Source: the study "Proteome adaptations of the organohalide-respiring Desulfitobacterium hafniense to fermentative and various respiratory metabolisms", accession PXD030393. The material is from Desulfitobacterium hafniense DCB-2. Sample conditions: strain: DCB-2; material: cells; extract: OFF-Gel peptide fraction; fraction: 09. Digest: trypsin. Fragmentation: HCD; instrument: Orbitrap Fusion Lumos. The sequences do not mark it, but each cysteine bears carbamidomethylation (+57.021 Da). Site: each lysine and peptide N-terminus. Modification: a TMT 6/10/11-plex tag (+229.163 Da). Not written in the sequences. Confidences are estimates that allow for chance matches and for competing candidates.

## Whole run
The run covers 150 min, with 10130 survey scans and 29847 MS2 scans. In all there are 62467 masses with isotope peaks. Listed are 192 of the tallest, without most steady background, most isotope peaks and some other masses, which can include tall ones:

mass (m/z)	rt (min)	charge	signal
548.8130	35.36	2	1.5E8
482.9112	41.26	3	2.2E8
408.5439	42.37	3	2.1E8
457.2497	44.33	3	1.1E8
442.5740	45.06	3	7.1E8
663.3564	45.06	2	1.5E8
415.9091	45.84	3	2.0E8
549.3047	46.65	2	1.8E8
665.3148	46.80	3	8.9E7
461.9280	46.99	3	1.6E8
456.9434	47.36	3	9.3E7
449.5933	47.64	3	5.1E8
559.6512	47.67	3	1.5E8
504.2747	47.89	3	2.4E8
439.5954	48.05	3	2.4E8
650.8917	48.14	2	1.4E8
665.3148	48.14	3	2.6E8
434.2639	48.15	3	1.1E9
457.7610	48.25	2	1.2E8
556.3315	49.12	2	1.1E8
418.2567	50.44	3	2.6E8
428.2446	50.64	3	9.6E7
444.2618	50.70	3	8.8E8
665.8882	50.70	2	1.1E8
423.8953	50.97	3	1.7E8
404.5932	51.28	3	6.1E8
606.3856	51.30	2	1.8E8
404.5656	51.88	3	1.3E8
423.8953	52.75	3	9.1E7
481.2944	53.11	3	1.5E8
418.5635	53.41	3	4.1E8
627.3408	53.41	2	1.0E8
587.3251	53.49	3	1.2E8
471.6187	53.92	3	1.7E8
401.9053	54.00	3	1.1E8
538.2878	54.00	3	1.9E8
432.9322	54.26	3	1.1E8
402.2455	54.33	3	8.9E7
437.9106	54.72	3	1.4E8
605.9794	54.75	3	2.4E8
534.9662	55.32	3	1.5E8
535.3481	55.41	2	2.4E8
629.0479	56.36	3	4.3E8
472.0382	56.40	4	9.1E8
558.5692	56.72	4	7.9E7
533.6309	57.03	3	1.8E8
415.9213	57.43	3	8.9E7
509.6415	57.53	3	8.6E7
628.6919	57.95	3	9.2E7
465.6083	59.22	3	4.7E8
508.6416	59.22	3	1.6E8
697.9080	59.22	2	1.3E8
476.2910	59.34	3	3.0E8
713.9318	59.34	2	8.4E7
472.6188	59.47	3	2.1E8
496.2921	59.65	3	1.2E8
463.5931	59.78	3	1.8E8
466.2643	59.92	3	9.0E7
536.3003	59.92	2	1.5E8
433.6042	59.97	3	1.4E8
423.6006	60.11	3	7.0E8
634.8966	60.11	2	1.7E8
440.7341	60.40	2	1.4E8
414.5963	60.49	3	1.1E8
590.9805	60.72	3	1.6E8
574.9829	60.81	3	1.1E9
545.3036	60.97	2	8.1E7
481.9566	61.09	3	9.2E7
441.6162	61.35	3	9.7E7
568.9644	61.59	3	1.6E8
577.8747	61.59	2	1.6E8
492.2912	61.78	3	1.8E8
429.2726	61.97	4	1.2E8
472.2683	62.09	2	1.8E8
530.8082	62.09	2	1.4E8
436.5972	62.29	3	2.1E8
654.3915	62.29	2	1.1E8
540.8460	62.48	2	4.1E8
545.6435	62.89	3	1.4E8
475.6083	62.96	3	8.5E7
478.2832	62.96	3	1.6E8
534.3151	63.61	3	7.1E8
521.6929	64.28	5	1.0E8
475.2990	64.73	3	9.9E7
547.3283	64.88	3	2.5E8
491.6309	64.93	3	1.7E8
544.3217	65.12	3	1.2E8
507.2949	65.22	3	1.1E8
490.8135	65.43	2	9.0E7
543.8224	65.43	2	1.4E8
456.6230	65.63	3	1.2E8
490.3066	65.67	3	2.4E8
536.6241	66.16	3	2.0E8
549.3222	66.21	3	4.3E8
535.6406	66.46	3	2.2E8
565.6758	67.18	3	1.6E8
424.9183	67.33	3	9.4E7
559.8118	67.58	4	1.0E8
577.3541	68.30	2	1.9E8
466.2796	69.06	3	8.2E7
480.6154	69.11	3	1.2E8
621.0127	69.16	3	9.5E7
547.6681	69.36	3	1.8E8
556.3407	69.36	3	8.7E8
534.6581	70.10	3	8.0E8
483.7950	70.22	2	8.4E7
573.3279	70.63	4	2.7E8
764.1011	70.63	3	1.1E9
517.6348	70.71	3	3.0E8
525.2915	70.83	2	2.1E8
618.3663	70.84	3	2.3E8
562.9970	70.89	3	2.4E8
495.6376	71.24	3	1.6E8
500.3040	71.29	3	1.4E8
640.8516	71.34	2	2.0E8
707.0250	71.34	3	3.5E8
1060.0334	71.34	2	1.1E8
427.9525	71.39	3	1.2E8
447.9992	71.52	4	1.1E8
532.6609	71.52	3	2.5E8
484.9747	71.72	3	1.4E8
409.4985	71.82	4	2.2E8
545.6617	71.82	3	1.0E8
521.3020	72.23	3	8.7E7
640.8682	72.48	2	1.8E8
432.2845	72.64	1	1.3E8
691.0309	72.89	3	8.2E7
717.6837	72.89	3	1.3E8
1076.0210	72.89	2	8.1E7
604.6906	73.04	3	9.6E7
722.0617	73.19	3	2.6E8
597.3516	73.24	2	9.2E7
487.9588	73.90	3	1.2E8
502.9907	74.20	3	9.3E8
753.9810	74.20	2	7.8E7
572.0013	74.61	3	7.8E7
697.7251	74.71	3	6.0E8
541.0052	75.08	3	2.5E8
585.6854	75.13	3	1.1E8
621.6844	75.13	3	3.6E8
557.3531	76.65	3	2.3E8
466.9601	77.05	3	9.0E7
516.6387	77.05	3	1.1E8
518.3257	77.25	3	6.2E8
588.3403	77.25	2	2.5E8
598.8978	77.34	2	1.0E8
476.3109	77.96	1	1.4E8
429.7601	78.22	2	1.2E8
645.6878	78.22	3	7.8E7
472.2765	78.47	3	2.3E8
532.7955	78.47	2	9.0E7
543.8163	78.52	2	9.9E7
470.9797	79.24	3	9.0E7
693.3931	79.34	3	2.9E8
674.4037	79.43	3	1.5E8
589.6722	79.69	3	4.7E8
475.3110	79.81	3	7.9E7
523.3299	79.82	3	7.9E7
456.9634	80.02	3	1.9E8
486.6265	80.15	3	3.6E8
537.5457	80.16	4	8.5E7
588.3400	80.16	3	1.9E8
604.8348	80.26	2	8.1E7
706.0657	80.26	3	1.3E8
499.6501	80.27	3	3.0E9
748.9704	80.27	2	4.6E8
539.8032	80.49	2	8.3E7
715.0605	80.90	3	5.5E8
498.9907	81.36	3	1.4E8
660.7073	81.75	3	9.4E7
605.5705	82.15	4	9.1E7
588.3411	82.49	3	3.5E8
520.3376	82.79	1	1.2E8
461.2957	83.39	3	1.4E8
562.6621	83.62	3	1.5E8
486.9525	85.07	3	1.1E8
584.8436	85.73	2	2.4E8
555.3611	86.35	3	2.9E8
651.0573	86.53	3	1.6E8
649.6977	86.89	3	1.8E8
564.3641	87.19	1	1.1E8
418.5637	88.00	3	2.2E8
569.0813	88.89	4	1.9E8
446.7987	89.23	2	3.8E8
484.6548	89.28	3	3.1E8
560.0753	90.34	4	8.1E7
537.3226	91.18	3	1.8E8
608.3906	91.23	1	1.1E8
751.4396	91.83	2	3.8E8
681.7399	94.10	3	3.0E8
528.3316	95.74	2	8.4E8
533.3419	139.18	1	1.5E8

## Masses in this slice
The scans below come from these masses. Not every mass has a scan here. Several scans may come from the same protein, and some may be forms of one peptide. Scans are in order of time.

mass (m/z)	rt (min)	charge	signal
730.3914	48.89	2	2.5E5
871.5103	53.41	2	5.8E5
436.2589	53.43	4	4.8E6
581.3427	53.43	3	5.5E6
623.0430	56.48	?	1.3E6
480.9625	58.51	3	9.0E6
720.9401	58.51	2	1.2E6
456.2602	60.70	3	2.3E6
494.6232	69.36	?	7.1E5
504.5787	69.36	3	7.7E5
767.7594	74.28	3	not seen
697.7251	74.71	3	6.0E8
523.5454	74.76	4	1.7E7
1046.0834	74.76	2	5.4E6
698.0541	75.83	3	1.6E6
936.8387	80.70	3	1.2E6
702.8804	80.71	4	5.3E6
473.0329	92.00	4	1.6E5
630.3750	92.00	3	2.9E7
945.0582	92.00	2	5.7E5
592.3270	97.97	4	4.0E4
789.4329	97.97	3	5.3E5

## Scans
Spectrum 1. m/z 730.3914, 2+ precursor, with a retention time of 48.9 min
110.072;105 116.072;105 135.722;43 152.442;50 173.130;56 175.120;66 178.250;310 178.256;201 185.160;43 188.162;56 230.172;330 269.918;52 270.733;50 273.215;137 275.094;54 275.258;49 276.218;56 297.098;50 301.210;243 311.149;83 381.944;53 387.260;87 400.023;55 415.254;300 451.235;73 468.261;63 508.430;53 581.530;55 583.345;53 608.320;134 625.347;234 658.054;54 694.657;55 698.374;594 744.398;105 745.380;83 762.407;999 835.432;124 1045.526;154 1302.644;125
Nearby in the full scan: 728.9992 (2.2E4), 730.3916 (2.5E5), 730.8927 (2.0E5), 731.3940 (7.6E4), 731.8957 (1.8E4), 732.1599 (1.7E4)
Annotated peaks:
110.072,immonium H
175.120,y1
230.172,cleaved tag
273.215,a1
301.210,b1
311.149,y2-NH3
387.260,a2
415.254,b2
451.235,PLSH(+15.99) internal
583.345,b4
608.320,y5-NH3
625.347,y5
698.374,b5
744.398,y6-H2O
745.380,y6-NH3
762.407,y6
835.432,b6
1045.526,y9
Best candidate: ANPADHPLSH(+15.99)R
Confidence: more likely than not, 70%
Also possible: ANPADHP(+15.99)LSHR, less likely, 5%
The doubt is over which residue is modified.

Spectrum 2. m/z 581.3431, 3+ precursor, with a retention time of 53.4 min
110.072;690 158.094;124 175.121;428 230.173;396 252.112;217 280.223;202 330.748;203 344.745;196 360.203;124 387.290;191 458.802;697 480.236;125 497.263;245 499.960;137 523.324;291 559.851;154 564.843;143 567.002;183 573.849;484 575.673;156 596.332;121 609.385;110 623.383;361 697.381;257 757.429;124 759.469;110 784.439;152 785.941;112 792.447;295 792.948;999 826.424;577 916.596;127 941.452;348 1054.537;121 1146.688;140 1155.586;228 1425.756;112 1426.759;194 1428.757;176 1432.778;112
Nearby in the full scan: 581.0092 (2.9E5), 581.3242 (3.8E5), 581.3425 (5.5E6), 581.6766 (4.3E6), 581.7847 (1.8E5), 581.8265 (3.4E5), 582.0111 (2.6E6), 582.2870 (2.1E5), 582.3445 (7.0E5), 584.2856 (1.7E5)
Annotated peaks:
110.072,immonium H
158.094,y1-NH3
175.121,y1
230.173,cleaved tag
252.112,HN internal
344.745,b2++
360.203,y3
458.802,b4++
480.236,y4-NH3
497.263,y4
523.324,b5++
564.843,b6-H2O++
573.849,b6++
575.673,precursor-NH3+++
596.332,y5
623.383,b7++
697.381,y6
826.424,y7
916.596,b4
941.452,y8
1054.537,y9
1146.688,b6
1155.586,y10
Best candidate: KTIDETVHNAR
Confidence: almost certain, 99%

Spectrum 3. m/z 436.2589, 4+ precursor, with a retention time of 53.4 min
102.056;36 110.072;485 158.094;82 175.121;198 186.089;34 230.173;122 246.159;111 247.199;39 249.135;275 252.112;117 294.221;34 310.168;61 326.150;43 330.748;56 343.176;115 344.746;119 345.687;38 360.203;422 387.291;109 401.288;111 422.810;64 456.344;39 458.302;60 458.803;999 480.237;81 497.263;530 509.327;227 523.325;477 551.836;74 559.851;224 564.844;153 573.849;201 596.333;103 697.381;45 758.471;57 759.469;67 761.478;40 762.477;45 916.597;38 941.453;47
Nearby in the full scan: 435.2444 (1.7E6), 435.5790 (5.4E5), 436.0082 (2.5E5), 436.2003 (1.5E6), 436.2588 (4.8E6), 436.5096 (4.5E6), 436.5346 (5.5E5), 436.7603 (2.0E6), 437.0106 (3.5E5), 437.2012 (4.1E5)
The same neutral mass as scan 2, at another charge and at about the same time. The peaks in common include scan 2's b5++, b6++, y1, y3, y4, y5, y6 and y8.
Annotated peaks:
102.056,immonium E
110.072,immonium H
158.094,y1-NH3
175.121,y1
186.089,NA internal
230.173,cleaved tag
246.159,y2
249.135,y4++
252.112,HN internal
294.221,b1++
343.176,y3-NH3
344.746,b2++
360.203,y3
401.288,b3++
458.803,b4++
480.237,y4-NH3
497.263,y4
523.325,b5++
564.844,b6-H2O++
573.849,b6++
596.333,y5
697.381,y6
916.597,b4
941.453,y8
Best candidate: KTIDETVHNAR
Confidence: almost certain, 99%

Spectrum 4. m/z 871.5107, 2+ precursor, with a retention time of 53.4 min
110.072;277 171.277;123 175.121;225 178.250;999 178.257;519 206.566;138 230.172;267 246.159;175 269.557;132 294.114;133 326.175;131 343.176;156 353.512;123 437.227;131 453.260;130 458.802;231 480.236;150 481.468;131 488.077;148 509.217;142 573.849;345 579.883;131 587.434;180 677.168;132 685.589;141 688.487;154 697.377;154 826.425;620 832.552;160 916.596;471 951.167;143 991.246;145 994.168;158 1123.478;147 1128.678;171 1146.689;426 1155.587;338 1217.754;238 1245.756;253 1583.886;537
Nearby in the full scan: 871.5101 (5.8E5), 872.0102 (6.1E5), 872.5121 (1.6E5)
The same neutral mass as scan 3, in a different charge state and at about the same time. Recurring here: scan 3's b4, b6++, y1, y2 and y6.
Annotated peaks:
110.072,immonium H
175.121,y1
230.172,cleaved tag
246.159,y2
343.176,y3-NH3
480.236,y4-NH3
573.849,b6++
587.434,b1
688.487,b2
697.377,y6
826.425,y7
916.596,b4
1128.678,b6-H2O
1146.689,b6
1155.587,y10
1245.756,b7
Best candidate: KTIDETVHNAR
Confidence: almost certain, 99%

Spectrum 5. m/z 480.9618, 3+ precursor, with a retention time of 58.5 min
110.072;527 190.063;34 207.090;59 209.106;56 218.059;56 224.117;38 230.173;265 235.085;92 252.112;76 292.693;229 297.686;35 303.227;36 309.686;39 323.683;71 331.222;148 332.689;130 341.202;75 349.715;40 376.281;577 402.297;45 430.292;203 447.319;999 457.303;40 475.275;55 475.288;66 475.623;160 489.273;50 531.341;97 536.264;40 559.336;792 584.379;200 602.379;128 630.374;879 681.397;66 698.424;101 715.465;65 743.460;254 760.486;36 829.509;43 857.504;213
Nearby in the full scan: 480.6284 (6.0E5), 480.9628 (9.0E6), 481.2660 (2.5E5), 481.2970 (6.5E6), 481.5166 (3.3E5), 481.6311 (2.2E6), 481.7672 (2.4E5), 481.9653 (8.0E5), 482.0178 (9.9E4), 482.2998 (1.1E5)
Annotated peaks:
110.072,immonium H
209.106,HA internal
224.117,NH-CO internal
230.173,cleaved tag
252.112,NH internal
292.693,y3++
303.227,a1
331.222,b1
341.202,y4-NH3++
349.715,y4++
376.281,y1
402.297,a2
430.292,b2
447.319,y2
475.288,precursor-NH3+++
489.273,b7-NH3++
531.341,a3
559.336,b3
584.379,y3
602.379,a4
630.374,b4
681.397,y4-NH3
698.424,y4
715.465,a5
743.460,b5
829.509,a6
857.504,b6
Best candidate: TVEAINHAK
Confidence: almost certain, 99%

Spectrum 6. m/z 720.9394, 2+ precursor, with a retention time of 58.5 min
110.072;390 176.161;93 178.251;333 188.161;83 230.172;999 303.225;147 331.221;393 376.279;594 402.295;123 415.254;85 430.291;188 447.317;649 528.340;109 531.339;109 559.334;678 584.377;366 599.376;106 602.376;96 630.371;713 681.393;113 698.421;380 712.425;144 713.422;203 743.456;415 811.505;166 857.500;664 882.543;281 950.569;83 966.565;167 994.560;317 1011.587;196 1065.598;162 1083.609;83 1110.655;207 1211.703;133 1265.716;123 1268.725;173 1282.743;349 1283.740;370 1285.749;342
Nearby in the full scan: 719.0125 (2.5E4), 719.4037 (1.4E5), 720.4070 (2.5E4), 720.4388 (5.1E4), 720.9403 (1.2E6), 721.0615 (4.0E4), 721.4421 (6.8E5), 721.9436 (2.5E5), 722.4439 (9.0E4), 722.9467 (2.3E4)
The same neutral mass as scan 5, at another charge and at about the same time. The peaks in common include scan 5's b3, b4, b5, b6, y1, y2, y3 and y4.
Annotated peaks:
110.072,immonium H
230.172,cleaved tag
303.225,a1
331.221,b1
376.279,y1
402.295,a2
430.291,b2
447.317,y2
531.339,a3
559.334,b3
584.377,y3
602.376,a4
630.371,b4
681.393,y4-NH3
698.421,y4
712.425,precursor-NH3++
743.456,b5
811.505,y5
857.500,b6
882.543,y6
966.565,a7
994.560,b7
1011.587,y7
1065.598,b8
1110.655,y8
Best candidate: TVEAINHAK
Confidence: almost certain, 99%

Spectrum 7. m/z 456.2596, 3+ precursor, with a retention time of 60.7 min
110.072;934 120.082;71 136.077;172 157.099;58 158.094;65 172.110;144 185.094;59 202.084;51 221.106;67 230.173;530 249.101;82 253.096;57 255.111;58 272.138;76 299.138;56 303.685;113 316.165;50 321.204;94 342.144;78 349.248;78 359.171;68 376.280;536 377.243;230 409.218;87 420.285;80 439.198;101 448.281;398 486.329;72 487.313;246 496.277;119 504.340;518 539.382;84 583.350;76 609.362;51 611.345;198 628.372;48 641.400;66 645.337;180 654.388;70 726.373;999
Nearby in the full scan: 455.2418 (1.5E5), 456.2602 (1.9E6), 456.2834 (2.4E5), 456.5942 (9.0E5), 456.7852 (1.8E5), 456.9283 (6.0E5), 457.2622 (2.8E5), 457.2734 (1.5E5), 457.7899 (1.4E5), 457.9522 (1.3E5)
Annotated peaks:
110.072,immonium H
120.082,immonium F
136.077,immonium Y
230.173,cleaved tag
253.096,DH internal
321.204,y3++
349.248,a1
376.280,y1
377.243,b1
420.285,a2
448.281,b2
486.329,y2-H2O
487.313,y2-NH3
504.340,y2
583.350,a3
611.345,b3
641.400,y3
726.373,b4
Best candidate: FAYDHQK
Confidence: almost certain, 99%

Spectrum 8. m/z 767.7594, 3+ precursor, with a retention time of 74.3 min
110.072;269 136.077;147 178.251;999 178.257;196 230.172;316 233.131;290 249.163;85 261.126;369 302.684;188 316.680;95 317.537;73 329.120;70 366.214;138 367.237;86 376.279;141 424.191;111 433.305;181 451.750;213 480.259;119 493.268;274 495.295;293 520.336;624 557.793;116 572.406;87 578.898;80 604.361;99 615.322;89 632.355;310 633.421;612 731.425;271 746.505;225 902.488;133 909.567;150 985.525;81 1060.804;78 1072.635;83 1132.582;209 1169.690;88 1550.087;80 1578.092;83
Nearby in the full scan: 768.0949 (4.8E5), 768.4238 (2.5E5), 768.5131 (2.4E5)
Annotated peaks:
110.072,immonium H
136.077,immonium Y
230.172,cleaved tag
233.131,PY-CO internal
261.126,PY internal
316.680,b3++
366.214,b4++
367.237,b1
376.279,y1
424.191,PYY internal
433.305,y2
451.750,b6++
493.268,b7-H2O++
495.295,b2
520.336,y3
557.793,b8-H2O++
604.361,a3
615.322,b9++
632.355,b3
633.421,y4
731.425,b4
746.505,y5
902.488,b6
909.567,y6
985.525,b7-H2O
1072.635,y7
1132.582,b8
1169.690,y8
Best candidate: HQHVGNTEPYYILSGK
Confidence: almost certain, 99%

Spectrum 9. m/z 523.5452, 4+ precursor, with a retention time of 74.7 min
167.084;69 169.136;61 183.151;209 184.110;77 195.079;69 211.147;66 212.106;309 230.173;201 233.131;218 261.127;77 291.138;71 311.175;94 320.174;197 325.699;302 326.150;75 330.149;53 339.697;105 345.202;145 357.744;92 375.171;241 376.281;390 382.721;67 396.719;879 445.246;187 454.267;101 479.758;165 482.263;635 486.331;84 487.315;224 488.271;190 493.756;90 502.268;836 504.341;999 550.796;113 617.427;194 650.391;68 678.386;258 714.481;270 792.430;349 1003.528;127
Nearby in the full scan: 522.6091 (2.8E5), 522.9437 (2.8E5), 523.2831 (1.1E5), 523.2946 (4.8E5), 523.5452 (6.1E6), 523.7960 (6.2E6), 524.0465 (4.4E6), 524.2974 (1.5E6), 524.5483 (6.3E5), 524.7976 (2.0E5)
Annotated peaks:
183.151,PL-CO internal
184.110,NP-CO internal
211.147,PL internal
212.106,NP internal
230.173,cleaved tag
233.131,PY-CO internal
261.127,PY internal
311.175,PVN internal
326.150,NPN internal
339.697,b4++
345.202,b1
357.744,y4++
375.171,NPY internal
376.281,y1
396.719,b5++
445.246,b6++
454.267,a2
482.263,b2
486.331,y2-H2O
487.315,y2-NH3
493.756,b7-NH3++
502.268,b7++
504.341,y2
550.796,b8++
617.427,y3
650.391,a4
678.386,b4
714.481,y4
792.430,b5
1003.528,b7
Best candidate: DHPVNPNPYNPLQK
Confidence: almost certain, 99%

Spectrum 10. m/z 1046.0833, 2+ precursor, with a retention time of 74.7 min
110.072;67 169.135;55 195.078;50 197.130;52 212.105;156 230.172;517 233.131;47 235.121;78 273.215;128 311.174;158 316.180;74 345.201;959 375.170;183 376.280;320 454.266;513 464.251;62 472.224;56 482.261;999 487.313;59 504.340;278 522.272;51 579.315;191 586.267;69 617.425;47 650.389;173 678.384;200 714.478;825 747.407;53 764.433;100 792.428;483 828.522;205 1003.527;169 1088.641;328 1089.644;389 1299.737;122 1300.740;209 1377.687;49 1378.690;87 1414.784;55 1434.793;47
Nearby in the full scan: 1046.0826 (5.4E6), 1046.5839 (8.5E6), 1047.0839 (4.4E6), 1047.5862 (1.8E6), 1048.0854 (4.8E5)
Same neutral mass as scan 9, at another charge and at about the same time. The peaks in common include scan 9's b2, b4, b5, b7, y1, y2, y3 and y4.
Annotated peaks:
110.072,immonium H
169.135,PV-CO internal
197.130,PV internal
212.105,NP internal
230.172,cleaved tag
235.121,HP internal
311.174,PVN internal
345.201,b1
375.170,NPY internal
376.280,y1
454.266,a2
464.251,b2-H2O
472.224,PNPY internal
482.261,b2
487.313,y2-NH3
504.340,y2
522.272,PVNPN internal
579.315,b3
586.267,PNPYN internal
617.425,y3
650.389,a4
678.384,b4
714.478,y4
764.433,a5
792.428,b5
828.522,y5
1003.527,b7
1088.641,y7
1089.644,y7 M+1
1299.737,y9
1377.687,b10
Best candidate: DHPVNPNPYNPLQK
Confidence: almost certain, 99%

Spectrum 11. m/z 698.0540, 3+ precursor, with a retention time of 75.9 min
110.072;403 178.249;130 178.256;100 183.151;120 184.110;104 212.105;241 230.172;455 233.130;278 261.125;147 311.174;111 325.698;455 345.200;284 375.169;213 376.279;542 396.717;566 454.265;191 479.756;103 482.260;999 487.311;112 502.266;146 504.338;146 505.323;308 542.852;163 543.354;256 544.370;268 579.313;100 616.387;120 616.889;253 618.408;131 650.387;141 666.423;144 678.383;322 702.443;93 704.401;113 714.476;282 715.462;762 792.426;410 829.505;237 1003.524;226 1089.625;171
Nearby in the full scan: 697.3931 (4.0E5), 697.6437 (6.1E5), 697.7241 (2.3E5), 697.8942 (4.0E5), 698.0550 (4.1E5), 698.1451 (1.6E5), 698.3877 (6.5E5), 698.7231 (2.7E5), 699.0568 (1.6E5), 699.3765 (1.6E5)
Compared with scan 10, this peptide measures about 0.99 Da heavier. Shared peaks include scan 10's b1, b2, b3, b4, b5, b7 and y1. Shifted by that mass: that scan's y2 to 505.323, y3 to 618.408, y4 to 715.462, y5 to 829.505, y7 to 1089.625.
Annotated peaks:
110.072,immonium H
184.110,NP-CO internal
212.105,NP internal
230.172,cleaved tag
233.130,PY-CO internal
261.125,PY internal
311.174,PVN internal
345.200,b1
375.169,NPY internal
376.279,y1
396.717,b5++
454.265,a2
482.260,b2
487.311,y2-H2O
502.266,b7++
505.323,y2
579.313,b3
618.408,y3
650.387,a4
678.383,b4
715.462,y4
792.426,b5
829.505,y5
1003.524,b7
1089.625,y7
Best candidate: DHPVNPNPYNPLQ(+0.98)K
Confidence: highly likely, 95%

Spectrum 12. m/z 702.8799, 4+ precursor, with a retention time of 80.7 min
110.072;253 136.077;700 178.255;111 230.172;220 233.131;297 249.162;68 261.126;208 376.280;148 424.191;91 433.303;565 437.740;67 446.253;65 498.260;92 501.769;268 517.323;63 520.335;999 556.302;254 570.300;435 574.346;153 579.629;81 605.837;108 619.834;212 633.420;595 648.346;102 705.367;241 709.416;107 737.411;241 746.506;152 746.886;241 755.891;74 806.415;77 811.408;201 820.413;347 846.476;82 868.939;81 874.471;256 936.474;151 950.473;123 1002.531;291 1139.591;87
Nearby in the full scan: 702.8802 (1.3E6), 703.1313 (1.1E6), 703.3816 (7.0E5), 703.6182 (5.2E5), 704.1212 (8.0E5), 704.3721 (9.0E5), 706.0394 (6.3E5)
Relative to scan 8, the neutral mass is about 507.23 Da heavier. Shared peaks include scan 8's y1, y2, y3, y4 and y5. Shifted by that mass, divided by the ion's charge: scan 8's b1 to 874.471 (b6 here), b2 to 1002.531 (b7 here), b3 to 1139.591 (b8 here), b3++ to 570.300 (b8++ here), b4++ to 619.834 (b9++ here).
Annotated peaks:
110.072,immonium H
136.077,immonium Y
230.172,cleaved tag
233.131,PY-CO internal
261.126,PY internal
376.280,y1
424.191,PYY internal
433.303,y2
437.740,b6++
501.769,b7++
517.323,b3
520.335,y3
570.300,b8++
574.346,b4
579.629,b14+++
619.834,b9++
633.420,y4
648.346,b10++
705.367,b11++
709.416,a5
737.411,b5
746.506,y5
746.886,b12-H2O++
755.891,b12++
811.408,b13-H2O++
820.413,b13++
846.476,a6
868.939,b14++
874.471,b6
950.473,b15++
1002.531,b7
1139.591,b8
Best candidate: SSIGYHQHVGNTEPYYILSGK
Confidence: almost certain, 99%

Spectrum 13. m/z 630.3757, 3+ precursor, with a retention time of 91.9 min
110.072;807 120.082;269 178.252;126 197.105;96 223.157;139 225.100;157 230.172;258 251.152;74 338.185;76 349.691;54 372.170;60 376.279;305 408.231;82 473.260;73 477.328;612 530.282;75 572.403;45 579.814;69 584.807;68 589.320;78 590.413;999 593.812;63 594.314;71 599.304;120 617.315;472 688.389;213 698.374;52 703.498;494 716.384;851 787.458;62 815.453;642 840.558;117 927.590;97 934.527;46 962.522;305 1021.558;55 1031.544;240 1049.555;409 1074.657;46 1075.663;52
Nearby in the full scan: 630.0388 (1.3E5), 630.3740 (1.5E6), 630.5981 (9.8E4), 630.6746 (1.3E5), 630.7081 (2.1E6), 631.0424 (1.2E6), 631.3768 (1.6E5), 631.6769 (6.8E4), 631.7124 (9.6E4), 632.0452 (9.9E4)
Annotated peaks:
110.072,immonium H
120.082,immonium F
197.105,SH-CO internal
223.157,HI-CO internal
225.100,SH internal
230.172,cleaved tag
251.152,HI internal
338.185,SHI internal
372.170,FSH internal
376.279,y1
473.260,b3
477.328,y2
530.282,b4
572.403,y3-H2O
584.807,b10-H2O++
589.320,a5
590.413,y3
593.812,b10++
594.314,b10++ M+1
599.304,b5-H2O
617.315,b5
688.389,a6
698.374,b6-H2O
703.498,y4
716.384,b6
787.458,a7
815.453,b7
840.558,y5
927.590,y6
934.527,a8
962.522,b8
1021.558,a9
1031.544,b9-H2O
1049.555,b9
1074.657,y7
1075.663,y7 M+1
Best candidate: GGEGSVVFSHILTK
Confidence: almost certain, 99%

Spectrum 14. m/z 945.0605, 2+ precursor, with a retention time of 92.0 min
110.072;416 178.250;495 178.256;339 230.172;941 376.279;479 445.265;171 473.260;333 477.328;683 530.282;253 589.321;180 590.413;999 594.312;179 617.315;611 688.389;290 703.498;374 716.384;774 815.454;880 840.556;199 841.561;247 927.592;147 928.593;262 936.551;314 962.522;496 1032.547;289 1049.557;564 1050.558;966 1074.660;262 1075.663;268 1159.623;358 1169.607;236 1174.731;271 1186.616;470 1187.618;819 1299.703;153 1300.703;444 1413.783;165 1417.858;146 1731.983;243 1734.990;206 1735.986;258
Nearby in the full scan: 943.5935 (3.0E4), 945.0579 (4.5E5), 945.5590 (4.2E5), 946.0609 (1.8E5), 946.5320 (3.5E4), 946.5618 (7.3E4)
The same neutral mass as scan 13, in a different charge state and at about the same time. Recurring here: that scan's b9, y1, y2, y3, y4, y5, y6 and y7.
Annotated peaks:
110.072,immonium H
230.172,cleaved tag
376.279,y1
445.265,a3
473.260,b3
477.328,y2
530.282,b4
589.321,a5
590.413,y3
617.315,b5
688.389,a6
703.498,y4
716.384,b6
815.454,b7
840.556,y5
927.592,y6
936.551,precursor-NH3++
962.522,b8
1049.557,b9
1074.660,y7
1075.663,y7 M+1
1186.616,b10
1299.703,b11
Best candidate: GGEGSVVFSHILTK
Confidence: almost certain, 99%

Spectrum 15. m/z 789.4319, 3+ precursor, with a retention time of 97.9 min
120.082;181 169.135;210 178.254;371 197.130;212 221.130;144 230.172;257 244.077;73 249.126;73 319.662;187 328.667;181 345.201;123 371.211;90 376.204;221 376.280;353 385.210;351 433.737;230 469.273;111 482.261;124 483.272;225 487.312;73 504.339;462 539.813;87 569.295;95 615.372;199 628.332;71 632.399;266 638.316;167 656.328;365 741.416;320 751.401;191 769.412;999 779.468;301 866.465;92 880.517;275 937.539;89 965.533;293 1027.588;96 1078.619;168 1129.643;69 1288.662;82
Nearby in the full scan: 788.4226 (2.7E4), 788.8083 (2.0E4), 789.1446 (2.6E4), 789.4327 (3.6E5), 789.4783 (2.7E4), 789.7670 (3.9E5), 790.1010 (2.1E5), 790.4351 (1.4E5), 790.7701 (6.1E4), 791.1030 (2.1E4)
Annotated peaks:
120.082,immonium F
169.135,PV-CO internal
197.130,PV internal
221.130,TF-CO internal
230.172,cleaved tag
249.126,TF internal
319.662,b4-H2O++
328.667,b4++
345.201,b1
376.204,b5-H2O++
376.280,y1
385.210,b5++
433.737,b6++
482.261,b2
483.272,b7++
487.312,y2-NH3
504.339,y2
539.813,b8++
569.295,b3
615.372,y3-NH3
628.332,a4
632.399,y3
638.316,b4-H2O
656.328,b4
741.416,a5
751.401,b5-H2O
769.412,b5
779.468,y4
866.465,b6
880.517,y5
937.539,a7
965.533,b7
1027.588,y6
1078.619,b8
1288.662,y8
Best candidate: DHSSLPVICTFTFQQK
Confidence: almost certain, 99%

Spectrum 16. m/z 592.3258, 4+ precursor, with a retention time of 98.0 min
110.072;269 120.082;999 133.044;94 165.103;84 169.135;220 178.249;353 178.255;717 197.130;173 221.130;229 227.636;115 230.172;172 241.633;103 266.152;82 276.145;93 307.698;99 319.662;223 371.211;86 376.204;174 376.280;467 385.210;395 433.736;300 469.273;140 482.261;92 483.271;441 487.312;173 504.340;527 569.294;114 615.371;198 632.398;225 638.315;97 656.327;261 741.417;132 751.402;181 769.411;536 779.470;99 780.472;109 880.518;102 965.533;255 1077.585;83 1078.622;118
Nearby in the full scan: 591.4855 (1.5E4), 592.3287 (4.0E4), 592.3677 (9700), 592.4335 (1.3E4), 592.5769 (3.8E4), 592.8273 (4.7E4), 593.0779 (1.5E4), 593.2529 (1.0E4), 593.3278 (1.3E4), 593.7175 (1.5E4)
Same neutral mass as scan 15, in a different charge state and at about the same time. Recurring here: that scan's b7, b7++, b8, y1, y2, y3, y4 and y5.
Annotated peaks:
110.072,immonium H
120.082,immonium F
133.044,immonium C(cam)
169.135,PV-CO internal
197.130,PV internal
230.172,cleaved tag
241.633,b2++
276.145,b3-H2O++
319.662,b4-H2O++
376.204,b5-H2O++
376.280,y1
385.210,b5++
433.736,b6++
482.261,b2
483.271,b7++
487.312,y2-NH3
504.340,y2
569.294,b3
615.371,y3-NH3
632.398,y3
638.315,b4-H2O
656.327,b4
741.417,a5
751.402,b5-H2O
769.411,b5
779.470,y4
880.518,y5
965.533,b7
1078.622,b8
Best candidate: DHSSLPVICTFTFQQK
Confidence: almost certain, 99%

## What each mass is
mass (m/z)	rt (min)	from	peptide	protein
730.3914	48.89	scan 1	ANPADHPLSH(+15.99)R (uncertain)	Ni/Fe-hydrogenase, b-type cytochrome subunit (B8FWF5), if the peptide is right
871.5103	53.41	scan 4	KTIDETVHNAR	Cupin 2 conserved barrel domain protein (B8FWW6)
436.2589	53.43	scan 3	KTIDETVHNAR	Cupin 2 conserved barrel domain protein (B8FWW6)
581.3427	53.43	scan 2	KTIDETVHNAR	Cupin 2 conserved barrel domain protein (B8FWW6)
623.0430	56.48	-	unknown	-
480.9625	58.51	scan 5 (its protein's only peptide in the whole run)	TVEAINHAK	infB (rests on one peptide)
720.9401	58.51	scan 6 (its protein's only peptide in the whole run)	TVEAINHAK	infB (rests on one peptide)
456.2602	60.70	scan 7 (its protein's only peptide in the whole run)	FAYDHQK	Small GTP-binding protein (B8FSP2) (rests on one peptide)
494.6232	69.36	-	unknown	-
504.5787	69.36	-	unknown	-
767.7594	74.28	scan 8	HQHVGNTEPYYILSGK	Cupin 2 conserved barrel domain protein (B8FWW6)
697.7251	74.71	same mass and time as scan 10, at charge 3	DHPVNPNPYNPLQK	Ni/Fe-hydrogenase, b-type cytochrome subunit (B8FWF5)
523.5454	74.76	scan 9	DHPVNPNPYNPLQK	Ni/Fe-hydrogenase, b-type cytochrome subunit (B8FWF5)
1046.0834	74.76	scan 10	DHPVNPNPYNPLQK	Ni/Fe-hydrogenase, b-type cytochrome subunit (B8FWF5)
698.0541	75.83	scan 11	DHPVNPNPYNPLQ(+0.98)K	Ni/Fe-hydrogenase, b-type cytochrome subunit (B8FWF5)
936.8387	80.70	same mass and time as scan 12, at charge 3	SSIGYHQHVGNTEPYYILSGK	Cupin 2 conserved barrel domain protein (B8FWW6)
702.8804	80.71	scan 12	SSIGYHQHVGNTEPYYILSGK	Cupin 2 conserved barrel domain protein (B8FWW6)
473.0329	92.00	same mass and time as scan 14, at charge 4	GGEGSVVFSHILTK	Cupin 2 conserved barrel domain protein (B8FWW6)
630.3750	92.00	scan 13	GGEGSVVFSHILTK	Cupin 2 conserved barrel domain protein (B8FWW6)
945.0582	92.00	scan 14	GGEGSVVFSHILTK	Cupin 2 conserved barrel domain protein (B8FWW6)
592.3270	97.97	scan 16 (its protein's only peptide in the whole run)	DHSSLPVICTFTFQQK	Homocysteine S-methyltransferase (B8FX16) (rests on one peptide)
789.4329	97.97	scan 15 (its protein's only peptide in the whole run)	DHSSLPVICTFTFQQK	Homocysteine S-methyltransferase (B8FX16) (rests on one peptide)

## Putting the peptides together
- Scans 2, 3, 4, 8, 12, 13 and 14: 4 peptides of Cupin 2 conserved barrel domain protein (Dhaf_0788, B8FWW6). These scans cover residues 4-28 and 47-67 of its 114 residues.